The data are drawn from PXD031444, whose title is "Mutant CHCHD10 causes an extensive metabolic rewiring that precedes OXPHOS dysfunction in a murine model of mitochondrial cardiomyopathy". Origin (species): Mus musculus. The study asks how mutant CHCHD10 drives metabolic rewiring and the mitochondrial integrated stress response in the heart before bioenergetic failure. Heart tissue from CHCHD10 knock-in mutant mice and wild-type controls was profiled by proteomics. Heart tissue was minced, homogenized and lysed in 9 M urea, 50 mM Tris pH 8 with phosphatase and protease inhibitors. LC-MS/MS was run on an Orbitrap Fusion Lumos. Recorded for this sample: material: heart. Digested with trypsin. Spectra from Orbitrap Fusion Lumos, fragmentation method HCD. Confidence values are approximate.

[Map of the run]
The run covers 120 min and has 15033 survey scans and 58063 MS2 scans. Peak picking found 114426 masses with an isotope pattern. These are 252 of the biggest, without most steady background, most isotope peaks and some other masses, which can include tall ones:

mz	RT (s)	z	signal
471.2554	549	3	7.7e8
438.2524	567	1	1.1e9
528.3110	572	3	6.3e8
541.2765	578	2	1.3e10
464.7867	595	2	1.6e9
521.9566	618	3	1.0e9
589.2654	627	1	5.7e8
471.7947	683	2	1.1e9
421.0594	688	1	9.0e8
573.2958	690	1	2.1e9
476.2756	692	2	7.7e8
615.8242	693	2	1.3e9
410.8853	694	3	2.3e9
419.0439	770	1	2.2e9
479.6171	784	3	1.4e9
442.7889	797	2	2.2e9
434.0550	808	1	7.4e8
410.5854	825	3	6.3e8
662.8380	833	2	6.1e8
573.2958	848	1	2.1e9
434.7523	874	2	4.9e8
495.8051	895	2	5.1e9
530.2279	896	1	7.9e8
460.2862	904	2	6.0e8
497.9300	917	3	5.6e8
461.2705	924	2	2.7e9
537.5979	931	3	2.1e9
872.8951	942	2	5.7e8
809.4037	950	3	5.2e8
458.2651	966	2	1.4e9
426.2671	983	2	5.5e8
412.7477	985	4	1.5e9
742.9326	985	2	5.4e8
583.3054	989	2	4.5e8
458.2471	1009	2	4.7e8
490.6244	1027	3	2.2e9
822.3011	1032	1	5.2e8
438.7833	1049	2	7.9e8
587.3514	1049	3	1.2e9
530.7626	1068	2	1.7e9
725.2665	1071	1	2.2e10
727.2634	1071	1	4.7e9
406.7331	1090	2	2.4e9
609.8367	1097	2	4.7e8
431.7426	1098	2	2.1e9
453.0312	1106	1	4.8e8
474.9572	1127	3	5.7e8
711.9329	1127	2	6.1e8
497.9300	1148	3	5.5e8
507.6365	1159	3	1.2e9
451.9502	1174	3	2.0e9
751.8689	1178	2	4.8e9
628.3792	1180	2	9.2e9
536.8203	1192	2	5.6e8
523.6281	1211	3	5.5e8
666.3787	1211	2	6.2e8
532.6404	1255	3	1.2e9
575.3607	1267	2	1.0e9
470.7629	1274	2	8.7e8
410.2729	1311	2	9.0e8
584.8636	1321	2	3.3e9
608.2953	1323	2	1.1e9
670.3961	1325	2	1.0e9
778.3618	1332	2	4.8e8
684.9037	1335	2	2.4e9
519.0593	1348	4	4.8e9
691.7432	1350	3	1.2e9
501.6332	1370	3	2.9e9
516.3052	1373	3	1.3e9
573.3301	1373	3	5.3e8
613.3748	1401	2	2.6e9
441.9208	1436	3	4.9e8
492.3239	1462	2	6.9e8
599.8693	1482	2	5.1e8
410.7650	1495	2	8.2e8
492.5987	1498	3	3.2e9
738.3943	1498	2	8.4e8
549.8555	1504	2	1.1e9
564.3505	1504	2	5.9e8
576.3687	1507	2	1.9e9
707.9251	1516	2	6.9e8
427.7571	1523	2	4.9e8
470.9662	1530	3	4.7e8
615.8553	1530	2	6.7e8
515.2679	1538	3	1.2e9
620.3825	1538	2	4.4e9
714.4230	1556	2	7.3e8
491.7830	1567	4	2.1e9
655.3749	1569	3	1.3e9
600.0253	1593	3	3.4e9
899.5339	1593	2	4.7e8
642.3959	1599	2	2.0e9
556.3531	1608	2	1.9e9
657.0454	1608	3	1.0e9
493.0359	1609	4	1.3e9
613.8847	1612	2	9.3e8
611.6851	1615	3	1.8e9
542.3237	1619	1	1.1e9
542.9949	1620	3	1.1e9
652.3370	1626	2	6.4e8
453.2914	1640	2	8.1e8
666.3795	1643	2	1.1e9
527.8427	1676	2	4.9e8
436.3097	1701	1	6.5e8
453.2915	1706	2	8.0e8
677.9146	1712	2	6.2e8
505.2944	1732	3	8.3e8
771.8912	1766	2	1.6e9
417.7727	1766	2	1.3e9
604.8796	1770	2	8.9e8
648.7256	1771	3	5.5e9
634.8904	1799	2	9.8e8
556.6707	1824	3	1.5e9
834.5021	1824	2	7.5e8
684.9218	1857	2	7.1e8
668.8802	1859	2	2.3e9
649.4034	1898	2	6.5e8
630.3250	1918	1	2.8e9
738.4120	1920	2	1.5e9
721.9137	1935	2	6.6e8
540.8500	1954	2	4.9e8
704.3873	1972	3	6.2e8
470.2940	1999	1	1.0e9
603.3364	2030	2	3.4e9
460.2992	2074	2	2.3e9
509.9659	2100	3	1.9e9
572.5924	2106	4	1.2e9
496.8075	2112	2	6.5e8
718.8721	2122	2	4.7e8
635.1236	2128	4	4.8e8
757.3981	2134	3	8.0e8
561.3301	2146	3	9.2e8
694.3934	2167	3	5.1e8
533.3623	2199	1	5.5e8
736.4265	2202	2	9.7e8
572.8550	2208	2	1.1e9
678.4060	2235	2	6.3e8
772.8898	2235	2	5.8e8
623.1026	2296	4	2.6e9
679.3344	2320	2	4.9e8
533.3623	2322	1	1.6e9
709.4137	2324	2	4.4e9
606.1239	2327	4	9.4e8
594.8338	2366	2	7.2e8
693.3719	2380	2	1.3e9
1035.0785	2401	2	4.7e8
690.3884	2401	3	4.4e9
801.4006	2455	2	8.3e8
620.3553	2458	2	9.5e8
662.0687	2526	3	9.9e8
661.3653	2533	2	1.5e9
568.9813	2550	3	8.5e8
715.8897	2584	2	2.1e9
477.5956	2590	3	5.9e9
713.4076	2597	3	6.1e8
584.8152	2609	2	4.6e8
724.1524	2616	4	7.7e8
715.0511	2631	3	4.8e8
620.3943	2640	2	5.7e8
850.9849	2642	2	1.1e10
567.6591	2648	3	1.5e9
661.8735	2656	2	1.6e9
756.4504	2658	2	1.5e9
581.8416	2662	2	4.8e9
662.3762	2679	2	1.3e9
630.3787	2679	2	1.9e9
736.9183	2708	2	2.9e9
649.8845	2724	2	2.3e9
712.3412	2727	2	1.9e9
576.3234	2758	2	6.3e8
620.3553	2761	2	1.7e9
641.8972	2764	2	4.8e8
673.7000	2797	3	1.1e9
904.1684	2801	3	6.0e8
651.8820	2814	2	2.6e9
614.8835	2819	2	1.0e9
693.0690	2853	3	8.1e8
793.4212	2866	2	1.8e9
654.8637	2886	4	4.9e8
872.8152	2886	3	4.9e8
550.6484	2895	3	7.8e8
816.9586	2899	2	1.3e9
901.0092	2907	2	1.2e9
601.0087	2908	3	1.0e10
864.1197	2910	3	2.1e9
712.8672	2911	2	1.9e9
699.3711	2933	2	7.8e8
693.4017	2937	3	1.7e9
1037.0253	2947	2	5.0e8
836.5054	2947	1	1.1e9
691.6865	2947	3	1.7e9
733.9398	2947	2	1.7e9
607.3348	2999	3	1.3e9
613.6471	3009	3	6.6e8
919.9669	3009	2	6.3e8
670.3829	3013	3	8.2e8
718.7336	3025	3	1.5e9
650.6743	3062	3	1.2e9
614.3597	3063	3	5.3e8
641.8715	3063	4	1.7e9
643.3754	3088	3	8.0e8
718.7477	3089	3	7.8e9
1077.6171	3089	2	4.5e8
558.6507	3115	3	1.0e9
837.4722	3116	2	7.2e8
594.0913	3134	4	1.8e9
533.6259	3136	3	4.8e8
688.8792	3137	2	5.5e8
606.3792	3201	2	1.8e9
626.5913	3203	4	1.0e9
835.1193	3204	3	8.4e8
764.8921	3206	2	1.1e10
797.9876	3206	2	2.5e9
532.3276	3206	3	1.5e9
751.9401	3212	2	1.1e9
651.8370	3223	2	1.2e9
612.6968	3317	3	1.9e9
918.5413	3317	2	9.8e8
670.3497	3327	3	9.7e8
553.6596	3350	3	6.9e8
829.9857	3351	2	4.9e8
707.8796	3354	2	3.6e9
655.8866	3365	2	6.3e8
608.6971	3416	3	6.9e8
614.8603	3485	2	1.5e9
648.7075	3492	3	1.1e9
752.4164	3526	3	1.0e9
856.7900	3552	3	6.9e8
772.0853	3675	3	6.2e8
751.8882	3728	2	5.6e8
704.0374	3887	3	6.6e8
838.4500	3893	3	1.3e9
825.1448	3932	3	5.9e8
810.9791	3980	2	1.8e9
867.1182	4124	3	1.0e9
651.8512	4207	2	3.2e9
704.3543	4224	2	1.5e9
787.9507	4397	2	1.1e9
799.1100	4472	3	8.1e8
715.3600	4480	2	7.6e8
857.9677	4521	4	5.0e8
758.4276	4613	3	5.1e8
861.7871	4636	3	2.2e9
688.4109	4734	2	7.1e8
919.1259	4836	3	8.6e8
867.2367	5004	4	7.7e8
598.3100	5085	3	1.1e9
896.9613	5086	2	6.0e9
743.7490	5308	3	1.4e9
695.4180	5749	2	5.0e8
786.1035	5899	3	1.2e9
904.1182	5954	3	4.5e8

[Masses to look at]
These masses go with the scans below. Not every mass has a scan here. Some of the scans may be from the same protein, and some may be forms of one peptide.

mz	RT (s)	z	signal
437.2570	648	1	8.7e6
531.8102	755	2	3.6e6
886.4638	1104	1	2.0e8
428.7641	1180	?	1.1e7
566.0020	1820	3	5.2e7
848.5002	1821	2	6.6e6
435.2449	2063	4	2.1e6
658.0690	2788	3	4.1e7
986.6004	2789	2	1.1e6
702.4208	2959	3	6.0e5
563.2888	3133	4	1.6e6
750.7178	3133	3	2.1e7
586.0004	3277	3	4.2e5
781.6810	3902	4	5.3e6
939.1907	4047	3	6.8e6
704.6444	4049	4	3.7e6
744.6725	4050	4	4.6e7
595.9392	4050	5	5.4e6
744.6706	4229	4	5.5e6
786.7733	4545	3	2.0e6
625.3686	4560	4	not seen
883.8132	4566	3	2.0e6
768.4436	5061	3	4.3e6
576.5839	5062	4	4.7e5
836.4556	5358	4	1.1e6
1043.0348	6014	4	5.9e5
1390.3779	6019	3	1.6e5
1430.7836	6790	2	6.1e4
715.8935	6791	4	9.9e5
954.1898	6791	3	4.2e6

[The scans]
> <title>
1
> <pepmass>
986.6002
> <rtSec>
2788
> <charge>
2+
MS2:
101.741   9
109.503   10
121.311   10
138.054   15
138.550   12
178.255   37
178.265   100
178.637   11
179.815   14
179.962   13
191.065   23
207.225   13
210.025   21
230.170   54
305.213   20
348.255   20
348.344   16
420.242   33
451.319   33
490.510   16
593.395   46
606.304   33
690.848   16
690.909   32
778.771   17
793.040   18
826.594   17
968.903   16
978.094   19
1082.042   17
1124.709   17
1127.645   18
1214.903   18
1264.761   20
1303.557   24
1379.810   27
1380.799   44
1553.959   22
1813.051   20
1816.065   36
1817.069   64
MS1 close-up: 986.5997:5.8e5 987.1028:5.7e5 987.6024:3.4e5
Best hit: (tmtpro)-DGEIK(tmtpro)LDAAK(tmtpro)
Estimated confidence: very high, 98%
Not ruled out: none
Protein: Delta-sarcoglycan (Sgcd, P82347)
Fragment assignments: 593.40 -> y3; 420.24 -> b1; 606.30 -> b3; 451.32 -> y1; 1379.81 -> b7; 1264.76 -> b6; 305.21 -> intact tag; 978.09 -> parent-NH3^2

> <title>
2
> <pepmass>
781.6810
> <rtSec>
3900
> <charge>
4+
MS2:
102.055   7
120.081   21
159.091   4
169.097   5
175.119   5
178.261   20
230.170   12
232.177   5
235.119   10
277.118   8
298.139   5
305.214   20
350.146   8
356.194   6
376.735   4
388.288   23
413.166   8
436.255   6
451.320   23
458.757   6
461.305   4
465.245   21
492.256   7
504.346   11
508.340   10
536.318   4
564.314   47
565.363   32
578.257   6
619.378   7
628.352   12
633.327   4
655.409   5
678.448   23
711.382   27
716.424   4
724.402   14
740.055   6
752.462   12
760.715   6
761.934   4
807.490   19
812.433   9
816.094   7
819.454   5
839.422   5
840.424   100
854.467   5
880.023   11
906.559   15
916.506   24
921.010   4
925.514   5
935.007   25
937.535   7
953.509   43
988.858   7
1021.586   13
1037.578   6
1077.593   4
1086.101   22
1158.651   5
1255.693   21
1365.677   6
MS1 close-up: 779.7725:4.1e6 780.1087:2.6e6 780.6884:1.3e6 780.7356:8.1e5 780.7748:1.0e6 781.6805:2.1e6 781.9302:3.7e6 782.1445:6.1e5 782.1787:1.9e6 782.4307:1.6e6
Best hit: (tmtpro)-C(cam)VFELPAEN(deam)AK(tmtpro)PHDVEINK(tmtpro)
Estimated confidence: very high, 98%
Not ruled out: none
Protein: Vesicle-associated membrane protein-associated protein B (Vapb, Q9QY76)
Fragment assignments: 840.42 -> b4; 564.31 -> b2; 953.51 -> b5; 565.36 -> y2; 711.38 -> b3; 935.01 -> b11^2; 916.51 -> internal PAEN(deam)AK(tmtpro); 678.45 -> y3; 451.32 -> y1; 1086.10 -> y14^2; 120.08 -> imm(F); 465.25 -> b1; 1255.69 -> y8; 305.21 -> intact tag; 807.49 -> y4; 906.56 -> y5; 724.40 -> y14^3; 1021.59 -> y6; 628.35 -> y8^2; 880.02 -> y10^2; 504.35 -> internal AK(tmtpro); 235.12 -> internal PH; 812.43 -> a4; 413.17 -> internal PAEN(deam); 277.12 -> internal FE; 350.15 -> internal PHD; 619.38 -> internal N(deam)AK(tmtpro); 937.54 -> y11^2; 102.06 -> imm(E); 816.09 -> b16^3; 1037.58 -> y13^2; 740.06 -> b14^3; 1365.68 -> b9; 578.26 -> internal PHDVE; 1158.65 -> y7; 925.51 -> a5; 169.10 -> internal PA; 298.14 -> internal PAE; 1077.59 -> y14-NH3^2; 716.42 -> internal N(deam)AK(tmtpro)P; 536.32 -> a2

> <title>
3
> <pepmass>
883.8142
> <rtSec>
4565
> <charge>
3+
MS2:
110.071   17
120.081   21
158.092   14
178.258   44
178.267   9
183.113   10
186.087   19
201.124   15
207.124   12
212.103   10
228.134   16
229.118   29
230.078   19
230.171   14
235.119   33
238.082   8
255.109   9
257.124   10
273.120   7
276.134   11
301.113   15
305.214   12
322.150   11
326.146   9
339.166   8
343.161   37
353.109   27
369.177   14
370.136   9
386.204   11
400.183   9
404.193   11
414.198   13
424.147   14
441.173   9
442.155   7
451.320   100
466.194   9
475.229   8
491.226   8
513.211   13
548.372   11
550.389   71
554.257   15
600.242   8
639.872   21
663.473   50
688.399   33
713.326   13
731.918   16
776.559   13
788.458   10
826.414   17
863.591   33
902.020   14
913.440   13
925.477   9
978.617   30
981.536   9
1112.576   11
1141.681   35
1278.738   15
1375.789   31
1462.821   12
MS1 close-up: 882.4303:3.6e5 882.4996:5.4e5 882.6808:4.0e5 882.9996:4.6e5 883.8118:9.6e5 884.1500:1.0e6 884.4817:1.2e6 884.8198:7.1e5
Best hit: LDNASAFQGAVISPHYDSLLVK(tmtpro)
Estimated confidence: very high, 99%
Not ruled out: none
Protein: Pyruvate carboxylase, mitochondrial (Pc, Q05920)
Fragment assignments: 451.32 -> y1; 550.39 -> y2; 663.47 -> y3; 343.16 -> b3; 1141.68 -> y7; 235.12 -> internal PH; 863.59 -> y5; 688.40 -> y9^2; 1375.79 -> y9; 978.62 -> y6; 229.12 -> b2; 639.87 -> y8^2; 120.08 -> imm(F); 186.09 -> internal NA; 230.08 -> internal DN; 110.07 -> imm(H); 731.92 -> y10^2; 228.13 -> internal GAV; 1278.74 -> y8; 301.11 -> internal DNA; 554.26 -> b6-H2O; 201.12 -> a2; 158.09 -> internal NA-CO; 902.02 -> y14^2; 414.20 -> b4; 513.21 -> internal PHYD; 713.33 -> internal PHYDSL; 776.56 -> y4; 207.12 -> internal PH-CO; 1462.82 -> y10; 305.21 -> intact tag; 276.13 -> internal FQ; 386.20 -> a4; 404.19 -> internal AFQG; 322.15 -> internal SPH; 788.46 -> y11^2; 257.12 -> internal QGA; 255.11 -> internal NAS-H2O; 600.24 -> internal PHYDS; 273.12 -> internal NAS

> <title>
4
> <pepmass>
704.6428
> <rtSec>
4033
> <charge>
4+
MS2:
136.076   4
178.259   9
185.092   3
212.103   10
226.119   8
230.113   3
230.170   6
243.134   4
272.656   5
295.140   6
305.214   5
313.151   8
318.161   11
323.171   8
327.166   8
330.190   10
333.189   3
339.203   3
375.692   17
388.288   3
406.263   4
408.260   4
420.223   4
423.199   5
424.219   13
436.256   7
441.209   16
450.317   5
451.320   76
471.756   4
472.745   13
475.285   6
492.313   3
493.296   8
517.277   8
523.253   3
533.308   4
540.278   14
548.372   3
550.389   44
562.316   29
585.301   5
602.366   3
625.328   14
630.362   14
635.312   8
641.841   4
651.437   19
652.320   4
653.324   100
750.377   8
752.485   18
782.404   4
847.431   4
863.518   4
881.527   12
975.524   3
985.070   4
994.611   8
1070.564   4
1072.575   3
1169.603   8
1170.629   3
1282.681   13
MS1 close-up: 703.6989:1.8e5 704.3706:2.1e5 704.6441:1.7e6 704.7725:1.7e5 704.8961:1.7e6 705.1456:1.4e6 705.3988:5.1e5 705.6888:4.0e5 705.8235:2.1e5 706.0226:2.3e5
Best hit: (tmtpro)-TSC(cam)PPPPQIPNTQVIETTVK(tmtpro)
Estimated confidence: very high, 99%
Not ruled out: none
Protein: Complement factor H (Cfh, P06909)
Fragment assignments: 653.32 -> b3; 451.32 -> y1; 550.39 -> y2; 651.44 -> y3; 752.49 -> y4; 441.21 -> internal PNTQ; 630.36 -> internal PPPPQI; 540.28 -> internal PNTQV; 625.33 -> a3; 1282.68 -> b9; 881.53 -> y5; 212.10 -> internal PN; 1169.60 -> b8; 635.31 -> b3-H2O; 313.15 -> internal PNT; 750.38 -> b4; 493.30 -> b2; 994.61 -> y6; 517.28 -> internal PPPPQ; 323.17 -> internal PPQ; 226.12 -> internal PQ; 436.26 -> internal PPQI; 475.29 -> b2-H2O; 295.14 -> internal PNT-H2O; 305.21 -> intact tag; 863.52 -> y5-H2O; 243.13 -> internal IE; 420.22 -> internal PPPQ; 847.43 -> b5; 406.26 -> b1; 533.31 -> internal PPPQI; 985.07 -> y15^2; 602.37 -> y8-H2O^2; 230.11 -> internal TQ; 339.20 -> internal PQI

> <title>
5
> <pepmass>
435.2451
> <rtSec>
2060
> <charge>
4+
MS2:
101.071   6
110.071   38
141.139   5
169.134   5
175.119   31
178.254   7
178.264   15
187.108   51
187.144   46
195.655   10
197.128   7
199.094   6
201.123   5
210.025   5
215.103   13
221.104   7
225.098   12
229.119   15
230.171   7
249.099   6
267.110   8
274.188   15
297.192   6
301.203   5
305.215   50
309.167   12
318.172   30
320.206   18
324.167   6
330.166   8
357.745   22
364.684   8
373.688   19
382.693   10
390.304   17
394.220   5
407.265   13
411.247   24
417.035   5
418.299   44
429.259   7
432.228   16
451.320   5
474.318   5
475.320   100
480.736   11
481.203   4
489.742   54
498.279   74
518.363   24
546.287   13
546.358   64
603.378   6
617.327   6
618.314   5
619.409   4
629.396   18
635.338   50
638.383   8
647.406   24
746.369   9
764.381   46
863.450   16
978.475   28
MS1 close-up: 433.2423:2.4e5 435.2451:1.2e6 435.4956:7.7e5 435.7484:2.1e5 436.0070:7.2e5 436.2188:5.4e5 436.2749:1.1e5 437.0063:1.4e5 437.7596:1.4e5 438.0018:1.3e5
Best hit: (tmtpro)-LGATIDVEHSHVR
Estimated confidence: very high, 99%
Not ruled out: none
Protein: Ras-related GTP-binding protein A (Rraga, Q80X95)
Fragment assignments: 475.32 -> b2; 498.28 -> y4; 546.36 -> b3; 489.74 -> y8^2; 187.11 -> internal DV-CO; 635.34 -> y5; 305.22 -> intact tag; 764.38 -> y6; 418.30 -> b1; 110.07 -> imm(H); 175.12 -> y1; 318.17 -> y5^2; 978.48 -> y8; 647.41 -> b4; 411.25 -> y3; 518.36 -> a3; 373.69 -> y6-H2O^2; 629.40 -> b4-H2O; 390.30 -> a1; 432.23 -> y7^2; 863.45 -> y7; 229.12 -> internal ID; 274.19 -> y2; 546.29 -> y9^2; 215.10 -> internal DV; 225.10 -> internal HS; 309.17 -> y5-H2O^2; 480.74 -> y8-H2O^2; 382.69 -> y6^2; 746.37 -> y6-H2O; 267.11 -> internal EH; 330.17 -> internal TID; 617.33 -> y5-H2O; 324.17 -> internal SHV; 249.10 -> internal EH-H2O; 618.31 -> y5-NH3; 394.22 -> y3-NH3; 201.12 -> internal ID-CO; 481.20 -> internal DVEH; 619.41 -> a4

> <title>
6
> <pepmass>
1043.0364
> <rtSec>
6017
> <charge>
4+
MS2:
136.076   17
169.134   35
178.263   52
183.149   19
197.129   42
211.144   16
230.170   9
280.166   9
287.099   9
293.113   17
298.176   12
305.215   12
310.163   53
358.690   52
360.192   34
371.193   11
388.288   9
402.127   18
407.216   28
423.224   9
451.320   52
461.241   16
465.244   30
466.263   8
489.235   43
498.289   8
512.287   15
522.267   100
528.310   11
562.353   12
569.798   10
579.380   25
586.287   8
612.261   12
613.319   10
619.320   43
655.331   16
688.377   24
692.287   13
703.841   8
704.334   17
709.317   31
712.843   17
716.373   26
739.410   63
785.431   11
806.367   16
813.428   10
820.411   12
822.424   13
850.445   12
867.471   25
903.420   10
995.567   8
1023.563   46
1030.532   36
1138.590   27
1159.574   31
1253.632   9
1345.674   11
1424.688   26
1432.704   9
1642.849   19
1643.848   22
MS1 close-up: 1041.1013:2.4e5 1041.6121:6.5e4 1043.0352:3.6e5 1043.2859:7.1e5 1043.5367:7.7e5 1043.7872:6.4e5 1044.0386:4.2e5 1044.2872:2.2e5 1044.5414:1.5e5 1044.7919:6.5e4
Best hit: (tmtpro)-C(cam)GPPPPIDNGDITSLSLPVYEPLSSVEYQC(cam)QK(tmtpro)
Estimated confidence: very high, 99%
Not ruled out: none
Protein: Complement factor H (Cfh, P06909)
Fragment assignments: 522.27 -> b2; 739.41 -> y3; 451.32 -> y1; 1023.56 -> b7; 619.32 -> b3; 489.24 -> internal PVYE; 197.13 -> internal PV; 1030.53 -> y5; 169.13 -> internal PV-CO; 360.19 -> internal PVY; 1159.57 -> y6; 465.24 -> b1; 1138.59 -> b8; 1424.69 -> b11; 716.37 -> b4; 579.38 -> y2; 867.47 -> y4; 688.38 -> a4; 1643.85 -> y11+i; 1642.85 -> y11; 183.15 -> internal PI-CO; 402.13 -> internal DNGD; 136.08 -> imm(Y); 293.11 -> internal YE; 211.14 -> internal PI; 850.45 -> y4-NH3; 298.18 -> internal SLP; 562.35 -> y2-NH3; 305.22 -> intact tag; 612.26 -> internal PIDNGD; 1345.67 -> y8; 785.43 -> a5; 613.32 -> internal PLSSVE; 813.43 -> b5; 287.10 -> internal DNG; 1432.70 -> y9; 280.17 -> internal SLP-H2O; 423.22 -> internal PPID; 586.29 -> internal PVYEP; 995.57 -> a7

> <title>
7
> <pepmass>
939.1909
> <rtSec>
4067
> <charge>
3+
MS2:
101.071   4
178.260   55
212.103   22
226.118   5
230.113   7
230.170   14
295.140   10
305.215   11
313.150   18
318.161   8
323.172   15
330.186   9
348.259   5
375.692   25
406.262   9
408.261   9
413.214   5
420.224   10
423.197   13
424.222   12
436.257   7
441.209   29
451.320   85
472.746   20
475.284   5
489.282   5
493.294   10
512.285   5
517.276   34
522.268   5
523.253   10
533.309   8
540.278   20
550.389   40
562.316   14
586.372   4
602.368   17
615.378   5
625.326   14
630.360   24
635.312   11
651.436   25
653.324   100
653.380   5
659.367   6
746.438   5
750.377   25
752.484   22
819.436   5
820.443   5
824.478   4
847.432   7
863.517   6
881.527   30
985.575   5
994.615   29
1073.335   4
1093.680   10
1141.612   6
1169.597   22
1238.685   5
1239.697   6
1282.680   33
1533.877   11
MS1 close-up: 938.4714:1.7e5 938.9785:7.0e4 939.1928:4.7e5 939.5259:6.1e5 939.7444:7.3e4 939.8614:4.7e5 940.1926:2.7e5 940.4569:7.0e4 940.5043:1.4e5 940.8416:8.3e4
Same neutral mass as scan 4, at another charge. The peaks in common include that scan's b8, b9, y1, y2, y3, y4, y5 and y6.
Best hit: (tmtpro)-TSC(cam)PPPPQIPNTQVIETTVK(tmtpro)
Estimated confidence: very high, 99%
Not ruled out: none
Protein: Complement factor H (Cfh, P06909)
Fragment assignments: 653.32 -> b3; 451.32 -> y1; 550.39 -> y2; 517.28 -> internal PPPPQ; 1282.68 -> b9; 881.53 -> y5; 441.21 -> internal PNTQ; 994.62 -> y6; 750.38 -> b4; 651.44 -> y3; 630.36 -> internal PPPPQI; 752.48 -> y4; 212.10 -> internal PN; 1169.60 -> b8; 540.28 -> internal PNTQV; 313.15 -> internal PNT; 602.37 -> y8-H2O^2; 323.17 -> internal PPQ; 625.33 -> a3; 305.22 -> intact tag; 1533.88 -> y11; 635.31 -> b3-H2O; 295.14 -> internal PNT-H2O; 1093.68 -> y7; 493.29 -> b2; 420.22 -> internal PPPQ; 406.26 -> b1; 533.31 -> internal PPPQI; 847.43 -> b5; 436.26 -> internal PPQI; 230.11 -> internal TQ; 863.52 -> y5-H2O; 653.38 -> y9-NH3^2; 819.44 -> a5; 226.12 -> internal PQ; 475.28 -> b2-H2O; 101.07 -> imm(Q)

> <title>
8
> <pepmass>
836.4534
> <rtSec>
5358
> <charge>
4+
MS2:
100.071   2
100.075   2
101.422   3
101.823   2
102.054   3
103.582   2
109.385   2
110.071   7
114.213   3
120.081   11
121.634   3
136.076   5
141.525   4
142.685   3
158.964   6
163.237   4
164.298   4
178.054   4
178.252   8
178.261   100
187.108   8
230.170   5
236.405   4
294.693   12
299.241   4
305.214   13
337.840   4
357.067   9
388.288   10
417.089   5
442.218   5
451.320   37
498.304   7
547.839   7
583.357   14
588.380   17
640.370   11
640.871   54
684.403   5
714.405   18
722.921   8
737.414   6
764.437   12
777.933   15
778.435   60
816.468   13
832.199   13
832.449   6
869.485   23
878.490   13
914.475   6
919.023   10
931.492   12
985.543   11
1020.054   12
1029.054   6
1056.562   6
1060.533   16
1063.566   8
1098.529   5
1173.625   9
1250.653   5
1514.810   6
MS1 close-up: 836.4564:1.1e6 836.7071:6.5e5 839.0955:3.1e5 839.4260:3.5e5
Best hit: (tmtpro)-K(tmtpro)EEVADFQLSVDSLLEDNNHK(tmtpro)
Estimated confidence: very high, 99%
Not ruled out: none
Protein: Probable arginine--tRNA ligase, mitochondrial (Rars2, Q3U186)
Fragment assignments: 778.44 -> b8^2; 640.87 -> b6^2; 451.32 -> y1; 869.49 -> b10-H2O^2; 714.41 -> b7^2; 588.38 -> y2; 1060.53 -> y6; 583.36 -> b5^2; 305.21 -> intact tag; 878.49 -> b10^2; 832.20 -> parent-NH3^4; 816.47 -> y4; 294.69 -> y2^2; 1020.05 -> b13-H2O^2; 931.49 -> y5; 985.54 -> b12^2; 120.08 -> imm(F); 919.02 -> b11-H2O^2; 1173.63 -> y7; 187.11 -> internal SV; 498.30 -> b3^2; 547.84 -> b4^2; 110.07 -> imm(H); 1029.05 -> b13^2; 832.45 -> parent-NH3^4+i; 102.05 -> imm(E)

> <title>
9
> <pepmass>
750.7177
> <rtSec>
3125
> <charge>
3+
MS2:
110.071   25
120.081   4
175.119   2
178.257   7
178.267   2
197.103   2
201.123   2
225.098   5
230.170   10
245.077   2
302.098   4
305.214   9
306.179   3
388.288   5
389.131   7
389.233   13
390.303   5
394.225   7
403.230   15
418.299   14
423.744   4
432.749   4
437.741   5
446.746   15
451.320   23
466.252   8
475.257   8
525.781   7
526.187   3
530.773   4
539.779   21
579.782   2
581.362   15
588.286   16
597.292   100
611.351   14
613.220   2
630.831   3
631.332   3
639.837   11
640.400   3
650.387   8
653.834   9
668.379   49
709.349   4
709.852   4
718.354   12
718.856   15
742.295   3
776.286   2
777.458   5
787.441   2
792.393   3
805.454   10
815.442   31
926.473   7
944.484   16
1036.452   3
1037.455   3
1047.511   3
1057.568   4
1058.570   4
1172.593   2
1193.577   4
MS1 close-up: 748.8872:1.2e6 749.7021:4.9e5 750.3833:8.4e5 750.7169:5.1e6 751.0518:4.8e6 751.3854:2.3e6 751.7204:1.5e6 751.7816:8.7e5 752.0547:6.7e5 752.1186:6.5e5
Best hit: (tmtpro)-IYSHSGEDIEFGC(cam)K(tmtpro)
Estimated confidence: very high, 99%
Not ruled out: none
Protein: Complement factor H (Cfh, P06909)
Fragment assignments: 597.29 -> b8^2; 668.38 -> y3; 815.44 -> y4; 110.07 -> imm(H); 451.32 -> y1; 539.78 -> b7^2; 588.29 -> b8-H2O^2; 944.48 -> y5; 581.36 -> b2; 446.75 -> b5^2; 403.23 -> b4^2; 718.86 -> b10^2+i; 611.35 -> y2; 418.30 -> b1; 718.35 -> b10^2; 805.45 -> b4; 653.83 -> b9^2; 305.21 -> intact tag; 650.39 -> b3-H2O; 466.25 -> b6-H2O^2; 475.26 -> b6^2; 394.23 -> b4-H2O^2; 389.13 -> internal SGED; 926.47 -> y5-H2O; 777.46 -> a4; 390.30 -> a1; 437.74 -> b5-H2O^2; 225.10 -> internal SH; 1058.57 -> y6+i; 1193.58 -> b8; 1057.57 -> y6; 709.85 -> b10-H2O^2+i; 302.10 -> internal GED; 709.35 -> b10-H2O^2; 120.08 -> imm(F); 530.77 -> b7-H2O^2; 640.40 -> a3; 306.18 -> y2^2; 1172.59 -> y7; 245.08 -> internal ED; 787.44 -> b4-H2O; 197.10 -> internal SH-CO

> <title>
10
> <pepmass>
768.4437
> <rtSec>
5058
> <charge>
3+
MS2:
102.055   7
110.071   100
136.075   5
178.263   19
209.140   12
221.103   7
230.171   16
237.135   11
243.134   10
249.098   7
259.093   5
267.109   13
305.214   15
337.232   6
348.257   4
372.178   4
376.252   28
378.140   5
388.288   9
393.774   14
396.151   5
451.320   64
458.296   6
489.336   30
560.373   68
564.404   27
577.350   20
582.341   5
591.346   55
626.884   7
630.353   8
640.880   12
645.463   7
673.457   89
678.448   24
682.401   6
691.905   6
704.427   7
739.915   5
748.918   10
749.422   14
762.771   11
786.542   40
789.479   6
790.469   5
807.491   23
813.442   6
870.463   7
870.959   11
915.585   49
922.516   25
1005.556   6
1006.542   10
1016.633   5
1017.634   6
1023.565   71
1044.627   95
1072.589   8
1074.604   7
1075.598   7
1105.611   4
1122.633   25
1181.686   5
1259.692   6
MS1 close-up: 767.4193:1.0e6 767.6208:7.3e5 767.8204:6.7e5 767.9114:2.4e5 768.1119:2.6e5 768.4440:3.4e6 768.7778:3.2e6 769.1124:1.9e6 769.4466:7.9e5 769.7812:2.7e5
Best hit: (tmtpro)-ALAILEEHVTDENLK(tmtpro)
Estimated confidence: very high, 99%
Not ruled out: none
Protein: Oxidoreductase-like domain-containing protein 1 (Oxld1, Q9CR10)
Fragment assignments: 110.07 -> imm(H); 1044.63 -> b7; 673.46 -> b4; 1023.57 -> y6; 560.37 -> b3; 451.32 -> y1; 591.35 -> b8^2; 915.59 -> b6; 786.54 -> b5; 489.34 -> b2; 376.25 -> b1; 564.40 -> y2; 922.52 -> y5; 1122.63 -> y7; 678.45 -> y3; 807.49 -> y4; 305.21 -> intact tag; 749.42 -> b11^2+i; 267.11 -> internal EH; 640.88 -> b9^2; 209.14 -> internal HV-CO; 762.77 -> parent-NH3^3; 237.14 -> internal HV; 870.96 -> b13^2+i; 243.13 -> internal LE; 748.92 -> b11^2; 1006.54 -> y6-NH3; 630.35 -> y8^2; 870.46 -> b13^2; 249.10 -> internal EH-H2O; 102.06 -> imm(E); 645.46 -> a4; 1005.56 -> y6-H2O; 789.48 -> y4-H2O; 1259.69 -> y8; 813.44 -> b12^2; 1017.63 -> a7+i; 682.40 -> b10-H2O^2; 582.34 -> b8-H2O^2; 1181.69 -> b8; 396.15 -> internal EEH; 378.14 -> internal EEH-H2O; 259.09 -> internal EE; 739.92 -> b11-H2O^2; 790.47 -> y4-NH3; 1016.63 -> a7; 1105.61 -> y7-NH3; 372.18 -> internal LEE; 348.26 -> a1

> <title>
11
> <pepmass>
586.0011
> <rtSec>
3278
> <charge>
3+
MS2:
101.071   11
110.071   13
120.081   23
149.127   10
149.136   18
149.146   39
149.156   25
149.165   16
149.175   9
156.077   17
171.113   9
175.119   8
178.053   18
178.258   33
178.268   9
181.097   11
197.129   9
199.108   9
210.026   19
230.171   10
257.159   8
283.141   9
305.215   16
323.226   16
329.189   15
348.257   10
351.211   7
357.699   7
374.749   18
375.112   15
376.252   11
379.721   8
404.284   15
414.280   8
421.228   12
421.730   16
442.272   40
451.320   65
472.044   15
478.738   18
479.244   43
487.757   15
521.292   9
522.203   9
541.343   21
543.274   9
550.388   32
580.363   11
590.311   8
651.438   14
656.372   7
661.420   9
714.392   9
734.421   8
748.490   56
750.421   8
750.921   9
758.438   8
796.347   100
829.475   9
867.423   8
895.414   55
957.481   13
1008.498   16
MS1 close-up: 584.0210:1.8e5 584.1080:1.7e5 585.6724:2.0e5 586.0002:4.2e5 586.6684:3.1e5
Best hit: (tmtpro)-TDC(cam)DVLPTVK(tmtpro)
Estimated confidence: very high, 99%
Not ruled out: none
Protein: Complement factor H (Cfh, P06909)
Fragment assignments: 796.35 -> b4; 451.32 -> y1; 748.49 -> y4; 895.41 -> b5; 550.39 -> y2; 374.75 -> y4^2; 305.22 -> intact tag; 1008.50 -> b6; 651.44 -> y3; 521.29 -> b2; 867.42 -> a5

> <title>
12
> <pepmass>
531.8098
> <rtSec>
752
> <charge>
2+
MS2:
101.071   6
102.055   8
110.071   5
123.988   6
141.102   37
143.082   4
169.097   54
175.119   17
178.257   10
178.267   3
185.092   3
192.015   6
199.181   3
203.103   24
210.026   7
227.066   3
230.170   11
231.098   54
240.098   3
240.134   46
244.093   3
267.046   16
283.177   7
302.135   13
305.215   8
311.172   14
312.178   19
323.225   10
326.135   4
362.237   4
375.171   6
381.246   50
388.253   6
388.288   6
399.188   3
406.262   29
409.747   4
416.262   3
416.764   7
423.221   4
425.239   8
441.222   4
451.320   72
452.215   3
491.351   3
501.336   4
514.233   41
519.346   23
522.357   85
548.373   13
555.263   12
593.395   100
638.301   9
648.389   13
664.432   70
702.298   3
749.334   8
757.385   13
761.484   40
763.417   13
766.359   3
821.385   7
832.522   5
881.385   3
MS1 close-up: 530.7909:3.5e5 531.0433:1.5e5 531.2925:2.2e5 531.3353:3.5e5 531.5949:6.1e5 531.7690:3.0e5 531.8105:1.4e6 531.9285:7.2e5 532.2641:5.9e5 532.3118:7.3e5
Best hit: TEAPAAAK(tmtpro)
Estimated confidence: very high, 99%
Not ruled out: none
Protein: Vesicle-associated membrane protein-associated protein B (Vapb, Q9QY76)
Fragment assignments: 593.40 -> y3; 522.36 -> y2; 451.32 -> y1; 664.43 -> y4; 231.10 -> b2; 169.10 -> internal AP; 381.25 -> y5^2; 240.13 -> internal APA; 761.48 -> y5; 141.10 -> internal AP-CO; 203.10 -> a2; 311.17 -> internal APAA; 302.14 -> b3; 305.22 -> intact tag; 102.06 -> imm(E); 416.76 -> y6^2; 832.52 -> y6; 143.08 -> internal AA; 399.19 -> b4; 452.22 -> b5-H2O

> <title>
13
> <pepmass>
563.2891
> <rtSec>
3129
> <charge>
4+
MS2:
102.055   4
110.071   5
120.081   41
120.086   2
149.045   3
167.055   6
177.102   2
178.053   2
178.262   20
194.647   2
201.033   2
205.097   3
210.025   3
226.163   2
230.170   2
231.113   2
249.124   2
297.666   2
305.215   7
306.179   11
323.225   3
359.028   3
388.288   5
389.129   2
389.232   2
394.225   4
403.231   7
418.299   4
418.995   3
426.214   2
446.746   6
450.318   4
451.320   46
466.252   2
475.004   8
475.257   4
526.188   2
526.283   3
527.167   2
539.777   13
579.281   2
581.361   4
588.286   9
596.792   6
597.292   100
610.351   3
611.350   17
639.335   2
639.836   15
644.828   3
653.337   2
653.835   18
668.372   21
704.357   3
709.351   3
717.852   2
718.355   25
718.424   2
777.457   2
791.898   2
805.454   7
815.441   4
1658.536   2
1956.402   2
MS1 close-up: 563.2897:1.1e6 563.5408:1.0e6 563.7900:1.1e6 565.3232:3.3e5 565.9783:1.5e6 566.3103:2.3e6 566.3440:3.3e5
The same neutral mass as scan 9, at another charge and at about the same time. The peaks in common include scan 9's b8^2, b9^2, b10^2, y1, y2, y2^2, y3 and y4.
Best hit: (tmtpro)-IYSHSGEDIEFGC(cam)K(tmtpro)
Estimated confidence: very high, 99%
Not ruled out: none
Protein: Complement factor H (Cfh, P06909)
Fragment assignments: 597.29 -> b8^2; 451.32 -> y1; 120.08 -> imm(F); 718.36 -> b10^2; 668.37 -> y3; 653.84 -> b9^2; 611.35 -> y2; 539.78 -> b7^2; 306.18 -> y2^2; 588.29 -> b8-H2O^2; 305.22 -> intact tag; 403.23 -> b4^2; 805.45 -> b4; 446.75 -> b5^2; 110.07 -> imm(H); 581.36 -> b2; 418.30 -> b1; 475.26 -> b6^2; 102.06 -> imm(E); 815.44 -> y4; 394.23 -> b4-H2O^2; 205.10 -> internal FG; 644.83 -> b9-H2O^2; 709.35 -> b10-H2O^2; 466.25 -> b6-H2O^2; 389.13 -> internal SGED; 297.67 -> y2-NH3^2; 777.46 -> a4; 177.10 -> internal FG-CO; 226.16 -> y1^2

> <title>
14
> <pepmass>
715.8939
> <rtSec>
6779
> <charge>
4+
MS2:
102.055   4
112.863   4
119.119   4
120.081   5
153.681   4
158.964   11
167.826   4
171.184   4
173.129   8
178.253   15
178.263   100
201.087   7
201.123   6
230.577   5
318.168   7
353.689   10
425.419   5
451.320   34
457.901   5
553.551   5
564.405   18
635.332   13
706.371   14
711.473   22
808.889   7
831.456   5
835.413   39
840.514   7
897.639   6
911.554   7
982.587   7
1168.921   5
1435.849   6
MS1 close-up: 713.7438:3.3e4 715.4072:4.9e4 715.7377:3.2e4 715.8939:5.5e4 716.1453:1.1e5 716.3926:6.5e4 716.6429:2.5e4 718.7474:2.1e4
Best hit: (tmtpro)-SQDAEVGDGTTSVTLLAAEFLK(tmtpro)
Estimated confidence: high, 90%
Not ruled out: none
Protein: T-complex protein 1 subunit eta (Cct7, P80313)
Fragment assignments: 835.41 -> b5; 451.32 -> y1; 711.47 -> y3; 564.41 -> y2; 706.37 -> b4; 635.33 -> b3; 173.13 -> internal VT-CO; 201.09 -> internal AE; 911.55 -> y5; 840.51 -> y4; 982.59 -> y6; 201.12 -> internal VT; 120.08 -> imm(F); 102.06 -> imm(E)

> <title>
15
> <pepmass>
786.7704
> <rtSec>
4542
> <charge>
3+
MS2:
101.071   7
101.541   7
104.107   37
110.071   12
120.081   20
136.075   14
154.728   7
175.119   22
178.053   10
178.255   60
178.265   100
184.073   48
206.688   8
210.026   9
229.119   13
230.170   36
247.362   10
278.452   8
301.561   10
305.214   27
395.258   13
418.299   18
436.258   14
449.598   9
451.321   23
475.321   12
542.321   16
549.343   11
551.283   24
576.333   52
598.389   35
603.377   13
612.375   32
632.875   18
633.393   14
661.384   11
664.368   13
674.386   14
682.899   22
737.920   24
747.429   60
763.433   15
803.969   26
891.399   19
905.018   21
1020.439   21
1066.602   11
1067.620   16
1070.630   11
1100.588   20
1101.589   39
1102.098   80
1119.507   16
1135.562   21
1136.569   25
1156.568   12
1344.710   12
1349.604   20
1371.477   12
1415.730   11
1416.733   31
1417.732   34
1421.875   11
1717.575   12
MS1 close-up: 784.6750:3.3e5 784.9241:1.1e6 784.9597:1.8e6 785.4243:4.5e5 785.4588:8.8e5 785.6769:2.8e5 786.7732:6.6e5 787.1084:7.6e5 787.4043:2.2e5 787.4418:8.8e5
Best hit: (tmtpro)-MDLVQEDQRDLIFK(tmtpro)
Estimated confidence: very high, 99%
Not ruled out: none
Protein: Ras-related GTP-binding protein A (Rraga, Q80X95) (or a close relative)
Fragment assignments: 598.39 -> y2; 612.38 -> y7^2; 305.21 -> intact tag; 1136.57 -> b7+i; 551.28 -> b2; 451.32 -> y1; 1135.56 -> b7; 120.08 -> imm(F); 763.43 -> b4; 436.26 -> b1; 603.38 -> y7-H2O^2; 664.37 -> b3; 661.38 -> y8-NH3^2; 101.07 -> imm(Q)

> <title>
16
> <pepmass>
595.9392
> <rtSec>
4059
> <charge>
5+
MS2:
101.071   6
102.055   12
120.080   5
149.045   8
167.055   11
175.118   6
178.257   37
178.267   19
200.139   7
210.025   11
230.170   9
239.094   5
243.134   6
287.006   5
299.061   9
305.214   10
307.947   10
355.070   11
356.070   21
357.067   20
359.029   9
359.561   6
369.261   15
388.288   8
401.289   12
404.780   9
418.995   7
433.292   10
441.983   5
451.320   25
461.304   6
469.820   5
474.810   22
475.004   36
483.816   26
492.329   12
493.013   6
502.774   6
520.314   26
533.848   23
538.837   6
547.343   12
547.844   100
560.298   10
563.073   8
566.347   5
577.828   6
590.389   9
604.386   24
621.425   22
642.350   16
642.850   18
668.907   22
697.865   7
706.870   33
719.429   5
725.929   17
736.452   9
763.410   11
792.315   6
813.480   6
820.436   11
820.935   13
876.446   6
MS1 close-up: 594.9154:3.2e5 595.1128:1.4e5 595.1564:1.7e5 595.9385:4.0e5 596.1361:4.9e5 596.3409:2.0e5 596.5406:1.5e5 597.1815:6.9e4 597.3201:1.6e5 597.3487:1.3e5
Best hit: (tmtpro)-K(tmtpro)AGTQIENIEEDFRDGLK(tmtpro)
Estimated confidence: very high, 99%
Not ruled out: none
Protein: Alpha-actinin-1 (Actn1, Q7TPR4)
Fragment assignments: 547.84 -> b5^2; 706.87 -> y9^2; 483.82 -> b4^2; 520.31 -> y6^2; 451.32 -> y1; 604.39 -> b6^2; 621.43 -> y3; 474.81 -> b4-H2O^2; 668.91 -> b7^2; 642.85 -> y8^2+i; 725.93 -> b8^2; 642.35 -> y8^2; 369.26 -> b1^2; 820.94 -> y11^2+i; 102.06 -> imm(E); 820.44 -> y11^2; 763.41 -> y10^2; 433.29 -> b3^2; 305.21 -> intact tag; 404.78 -> b2^2; 736.45 -> y4; 697.87 -> y9-H2O^2; 243.13 -> internal IE; 538.84 -> b5-H2O^2; 577.83 -> y7^2; 101.07 -> imm(Q); 876.45 -> y12-NH3^2; 719.43 -> y4-NH3; 120.08 -> imm(F)

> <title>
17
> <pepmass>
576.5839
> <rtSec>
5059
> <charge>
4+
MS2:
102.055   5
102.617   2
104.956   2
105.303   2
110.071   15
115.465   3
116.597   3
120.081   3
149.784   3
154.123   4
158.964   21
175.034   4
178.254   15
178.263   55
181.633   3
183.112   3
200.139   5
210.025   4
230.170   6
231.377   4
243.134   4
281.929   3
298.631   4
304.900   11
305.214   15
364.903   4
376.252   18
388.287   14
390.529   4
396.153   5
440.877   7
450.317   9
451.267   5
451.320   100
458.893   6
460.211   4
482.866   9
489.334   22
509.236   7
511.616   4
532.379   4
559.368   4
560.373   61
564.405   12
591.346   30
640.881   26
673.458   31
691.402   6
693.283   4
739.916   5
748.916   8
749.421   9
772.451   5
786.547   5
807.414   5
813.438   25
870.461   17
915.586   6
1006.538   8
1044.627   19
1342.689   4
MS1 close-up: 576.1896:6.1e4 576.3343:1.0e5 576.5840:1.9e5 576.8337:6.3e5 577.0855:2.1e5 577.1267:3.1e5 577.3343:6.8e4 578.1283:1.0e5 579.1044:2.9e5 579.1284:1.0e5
Same neutral mass as scan 10, at another charge and at about the same time. Shared peaks include scan 10's b7, b8^2, b9^2, b11^2, b12^2, b13^2, y1 and y2.
Best hit: (tmtpro)-ALAILEEHVTDENLK(tmtpro)
Estimated confidence: very high, 99%
Not ruled out: none
Protein: Oxidoreductase-like domain-containing protein 1 (Oxld1, Q9CR10)
Fragment assignments: 451.32 -> y1; 560.37 -> b3; 673.46 -> b4; 591.35 -> b8^2; 640.88 -> b9^2; 813.44 -> b12^2; 489.33 -> b2; 1044.63 -> b7; 376.25 -> b1; 870.46 -> b13^2; 110.07 -> imm(H); 305.21 -> intact tag; 564.41 -> y2; 749.42 -> b11^2+i; 1006.54 -> y6-NH3; 748.92 -> b11^2; 509.24 -> internal LEEH; 915.59 -> b6; 691.40 -> b10^2; 786.55 -> b5; 102.06 -> imm(E); 807.41 -> y11-NH3^2; 739.92 -> b11-H2O^2; 396.15 -> internal EEH; 532.38 -> a3; 243.13 -> internal LE

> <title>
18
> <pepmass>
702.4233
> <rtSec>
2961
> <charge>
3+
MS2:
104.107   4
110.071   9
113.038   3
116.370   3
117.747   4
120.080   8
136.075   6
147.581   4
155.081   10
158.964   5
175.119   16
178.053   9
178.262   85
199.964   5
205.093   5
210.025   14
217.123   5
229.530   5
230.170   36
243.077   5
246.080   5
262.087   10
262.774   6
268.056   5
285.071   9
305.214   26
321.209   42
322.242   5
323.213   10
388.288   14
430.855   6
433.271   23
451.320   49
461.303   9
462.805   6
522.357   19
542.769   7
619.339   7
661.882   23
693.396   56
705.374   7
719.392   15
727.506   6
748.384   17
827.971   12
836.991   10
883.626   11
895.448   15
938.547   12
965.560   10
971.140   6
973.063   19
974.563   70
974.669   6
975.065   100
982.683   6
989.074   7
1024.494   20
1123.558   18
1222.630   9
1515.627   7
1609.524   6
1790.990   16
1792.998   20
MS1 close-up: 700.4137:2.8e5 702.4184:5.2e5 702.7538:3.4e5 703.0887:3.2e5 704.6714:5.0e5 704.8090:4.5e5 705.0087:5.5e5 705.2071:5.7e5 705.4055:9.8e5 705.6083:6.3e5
Best hit: (tmtpro)-QGEEFEVVK(tmtpro)K(tmtpro)
Estimated confidence: very high, 99%
Not ruled out: none
Protein: RNA exonuclease 4 (Rexo4, Q6PAQ4)
Fragment assignments: 451.32 -> y1; 305.21 -> intact tag; 433.27 -> b1; 1024.49 -> b6; 1123.56 -> b7; 748.38 -> b4; 895.45 -> b5; 827.97 -> b9^2; 883.63 -> y2; 836.99 -> y9^2; 1222.63 -> b8; 120.08 -> imm(F); 619.34 -> b3; 982.68 -> y3

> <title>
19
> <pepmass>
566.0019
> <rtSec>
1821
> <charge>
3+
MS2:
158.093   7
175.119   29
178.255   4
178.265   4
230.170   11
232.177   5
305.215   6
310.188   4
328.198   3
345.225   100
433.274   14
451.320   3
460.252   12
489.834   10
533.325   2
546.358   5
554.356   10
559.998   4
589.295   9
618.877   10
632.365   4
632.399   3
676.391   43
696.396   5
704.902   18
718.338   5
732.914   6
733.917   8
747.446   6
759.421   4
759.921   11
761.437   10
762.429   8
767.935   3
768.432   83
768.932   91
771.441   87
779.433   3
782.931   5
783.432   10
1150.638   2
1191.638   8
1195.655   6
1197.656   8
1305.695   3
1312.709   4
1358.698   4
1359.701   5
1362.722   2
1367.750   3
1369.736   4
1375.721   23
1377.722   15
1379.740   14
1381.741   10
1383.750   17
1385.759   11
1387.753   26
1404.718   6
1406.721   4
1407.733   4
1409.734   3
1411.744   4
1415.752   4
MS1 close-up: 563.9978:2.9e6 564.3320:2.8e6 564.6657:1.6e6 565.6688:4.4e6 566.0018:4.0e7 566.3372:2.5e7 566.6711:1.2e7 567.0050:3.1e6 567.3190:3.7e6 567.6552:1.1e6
Best hit: (tmtpro)-QLK(tmtpro)EEDGLR
Estimated confidence: very high, 99%
Not ruled out: none
Protein: Vesicle-associated membrane protein-associated protein B (Vapb, Q9QY76)
Fragment assignments: 345.23 -> y3; 676.39 -> b6^2; 175.12 -> y1; 704.90 -> b7^2; 433.27 -> b1; 460.25 -> y4; 554.36 -> b4^2; 489.83 -> b3^2; 761.44 -> b8^2; 618.88 -> b5^2; 589.30 -> y5; 158.09 -> y1-NH3; 305.22 -> intact tag; 546.36 -> b2; 718.34 -> y6; 632.37 -> y8^2; 560.00 -> parent-H2O^3; 328.20 -> y3-NH3; 1150.64 -> y7

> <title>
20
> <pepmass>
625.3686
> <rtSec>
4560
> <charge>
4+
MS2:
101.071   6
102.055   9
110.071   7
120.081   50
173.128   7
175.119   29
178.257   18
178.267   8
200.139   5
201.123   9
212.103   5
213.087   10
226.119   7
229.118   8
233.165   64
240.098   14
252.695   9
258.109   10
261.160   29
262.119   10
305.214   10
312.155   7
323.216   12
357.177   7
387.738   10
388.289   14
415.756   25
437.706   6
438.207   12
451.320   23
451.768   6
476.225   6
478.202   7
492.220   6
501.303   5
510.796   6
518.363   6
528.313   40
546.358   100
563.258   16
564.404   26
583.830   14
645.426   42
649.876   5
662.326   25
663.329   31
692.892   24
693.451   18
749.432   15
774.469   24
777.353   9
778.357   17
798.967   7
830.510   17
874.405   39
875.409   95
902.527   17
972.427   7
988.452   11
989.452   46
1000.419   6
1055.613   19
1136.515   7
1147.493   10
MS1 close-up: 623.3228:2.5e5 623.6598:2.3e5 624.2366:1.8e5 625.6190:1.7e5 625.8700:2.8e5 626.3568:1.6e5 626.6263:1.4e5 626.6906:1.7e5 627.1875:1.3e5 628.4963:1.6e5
Best hit: (ac)-AK(tmtpro)VEQVLSLEPQHELK(tmtpro)
Estimated confidence: very high, 99%
Not ruled out: none
Protein: Vesicle-associated membrane protein-associated protein B (Vapb, Q9QY76)
Fragment assignments: 546.36 -> b2; 645.43 -> b3; 528.31 -> y6^2; 564.40 -> y2; 415.76 -> y4^2; 692.89 -> y9^2; 774.47 -> b4; 451.32 -> y1; 1055.61 -> y6; 693.45 -> y3; 902.53 -> b5; 830.51 -> y4; 749.43 -> y10^2; 583.83 -> y7-H2O^2; 323.22 -> b3^2; 387.74 -> b4^2; 305.21 -> intact tag; 102.06 -> imm(E); 798.97 -> y11^2; 110.07 -> imm(H); 357.18 -> internal VEQ; 101.07 -> imm(Q); 518.36 -> a2; 492.22 -> internal EPQH; 451.77 -> b5^2; 501.30 -> b6^2

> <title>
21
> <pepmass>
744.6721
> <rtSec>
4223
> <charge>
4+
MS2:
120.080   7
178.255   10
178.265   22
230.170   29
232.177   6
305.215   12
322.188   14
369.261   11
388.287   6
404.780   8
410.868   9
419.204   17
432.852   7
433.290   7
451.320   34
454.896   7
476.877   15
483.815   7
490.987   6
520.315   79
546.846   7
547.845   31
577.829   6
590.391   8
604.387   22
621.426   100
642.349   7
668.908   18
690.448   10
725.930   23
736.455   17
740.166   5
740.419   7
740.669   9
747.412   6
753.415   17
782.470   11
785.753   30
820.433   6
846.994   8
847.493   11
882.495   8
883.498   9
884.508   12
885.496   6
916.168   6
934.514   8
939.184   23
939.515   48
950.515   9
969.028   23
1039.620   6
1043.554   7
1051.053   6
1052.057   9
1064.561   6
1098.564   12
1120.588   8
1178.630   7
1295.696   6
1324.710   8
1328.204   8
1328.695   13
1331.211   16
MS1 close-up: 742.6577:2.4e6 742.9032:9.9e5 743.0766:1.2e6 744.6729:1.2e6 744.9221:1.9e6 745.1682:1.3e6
The same neutral mass as scan 16, in a different charge state, but 3 min later. Recurring here: that scan's b8^2, y1, y3, y4, y6^2, y7^2, y8^2 and y11^2.
Best hit: (tmtpro)-K(tmtpro)AGTQIENIEEDFRDGLK(tmtpro)
Estimated confidence: very high, 99%
Not ruled out: none
Protein: Alpha-actinin-1 (Actn1, Q7TPR4)
Fragment assignments: 621.43 -> y3; 520.32 -> y6^2; 451.32 -> y1; 547.85 -> b5^2; 785.75 -> b15^3; 969.03 -> b12^2; 725.93 -> b8^2; 604.39 -> b6^2; 668.91 -> b7^2; 736.46 -> y4; 419.20 -> internal DFR; 305.22 -> intact tag; 782.47 -> b9^2; 847.49 -> b10^2+i; 369.26 -> b1^2; 740.67 -> parent-NH3^4+i; 846.99 -> b10^2; 404.78 -> b2^2; 433.29 -> b3^2; 642.35 -> y8^2; 740.42 -> parent-NH3^4; 483.82 -> b4^2; 120.08 -> imm(F); 820.43 -> y11^2; 577.83 -> y7^2; 747.41 -> b14^3; 1039.62 -> y6; 740.17 -> parent-H2O^4

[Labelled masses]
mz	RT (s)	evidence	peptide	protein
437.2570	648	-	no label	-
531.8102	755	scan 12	TEAPAAAK(tmtpro)	Vapb
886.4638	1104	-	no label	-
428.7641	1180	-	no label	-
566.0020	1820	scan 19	(tmtpro)-QLK(tmtpro)EEDGLR	Vapb
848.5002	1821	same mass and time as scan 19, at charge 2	(tmtpro)-QLK(tmtpro)EEDGLR	Vapb
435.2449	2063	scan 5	(tmtpro)-LGATIDVEHSHVR	Rraga
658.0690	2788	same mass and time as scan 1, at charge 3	(tmtpro)-DGEIK(tmtpro)LDAAK(tmtpro)	Sgcd
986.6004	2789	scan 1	(tmtpro)-DGEIK(tmtpro)LDAAK(tmtpro)	Sgcd
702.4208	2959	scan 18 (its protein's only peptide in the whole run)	(tmtpro)-QGEEFEVVK(tmtpro)K(tmtpro)	Rexo4 (rests on one peptide)
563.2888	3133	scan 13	(tmtpro)-IYSHSGEDIEFGC(cam)K(tmtpro)	Cfh
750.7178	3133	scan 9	(tmtpro)-IYSHSGEDIEFGC(cam)K(tmtpro)	Cfh
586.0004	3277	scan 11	(tmtpro)-TDC(cam)DVLPTVK(tmtpro)	Cfh
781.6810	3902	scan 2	(tmtpro)-C(cam)VFELPAEN(deam)AK(tmtpro)PHDVEINK(tmtpro)	Vapb
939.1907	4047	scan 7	(tmtpro)-TSC(cam)PPPPQIPNTQVIETTVK(tmtpro)	Cfh
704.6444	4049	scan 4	(tmtpro)-TSC(cam)PPPPQIPNTQVIETTVK(tmtpro)	Cfh
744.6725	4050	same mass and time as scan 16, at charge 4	(tmtpro)-K(tmtpro)AGTQIENIEEDFRDGLK(tmtpro)	Actn1
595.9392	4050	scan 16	(tmtpro)-K(tmtpro)AGTQIENIEEDFRDGLK(tmtpro)	Actn1
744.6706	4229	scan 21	(tmtpro)-K(tmtpro)AGTQIENIEEDFRDGLK(tmtpro)	Actn1
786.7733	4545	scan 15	(tmtpro)-MDLVQEDQRDLIFK(tmtpro)	Rraga (or a close relative)
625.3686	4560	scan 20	(ac)-AK(tmtpro)VEQVLSLEPQHELK(tmtpro)	Vapb
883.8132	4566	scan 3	LDNASAFQGAVISPHYDSLLVK(tmtpro)	Pc
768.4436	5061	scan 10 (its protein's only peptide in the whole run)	(tmtpro)-ALAILEEHVTDENLK(tmtpro)	Oxld1 (rests on one peptide)
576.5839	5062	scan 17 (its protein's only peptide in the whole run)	(tmtpro)-ALAILEEHVTDENLK(tmtpro)	Oxld1 (rests on one peptide)
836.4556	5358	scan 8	(tmtpro)-K(tmtpro)EEVADFQLSVDSLLEDNNHK(tmtpro)	Rars2
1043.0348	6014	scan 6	(tmtpro)-C(cam)GPPPPIDNGDITSLSLPVYEPLSSVEYQC(cam)QK(tmtpro)	Cfh
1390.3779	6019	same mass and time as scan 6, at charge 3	(tmtpro)-C(cam)GPPPPIDNGDITSLSLPVYEPLSSVEYQC(cam)QK(tmtpro)	Cfh
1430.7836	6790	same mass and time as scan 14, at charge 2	(tmtpro)-SQDAEVGDGTTSVTLLAAEFLK(tmtpro)	Cct7
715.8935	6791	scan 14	(tmtpro)-SQDAEVGDGTTSVTLLAAEFLK(tmtpro)	Cct7
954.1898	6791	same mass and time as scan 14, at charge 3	(tmtpro)-SQDAEVGDGTTSVTLLAAEFLK(tmtpro)	Cct7

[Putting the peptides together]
- Scans 2, 12, 19 and 20: 4 peptides of Vesicle-associated membrane protein-associated protein B (Vapb, Q9QY76). These scans cover residues 2-17, 121-139, 148-155 and 189-197 of its 243 residues.
- Scans 4, 6, 7, 9, 11 and 13: 4 peptides of Complement factor H (Cfh, P06909). These scans cover residues 806-825, 992-1001, 1114-1145 and 1194-1207 of its 1234 residues.
- Scans 5 and 15: 2 peptides of Ras-related GTP-binding protein A (Rraga, Q80X95). These scans cover residues 39-51 and 129-142 of its 313 residues. 1 of the peptides could also come from a close relative.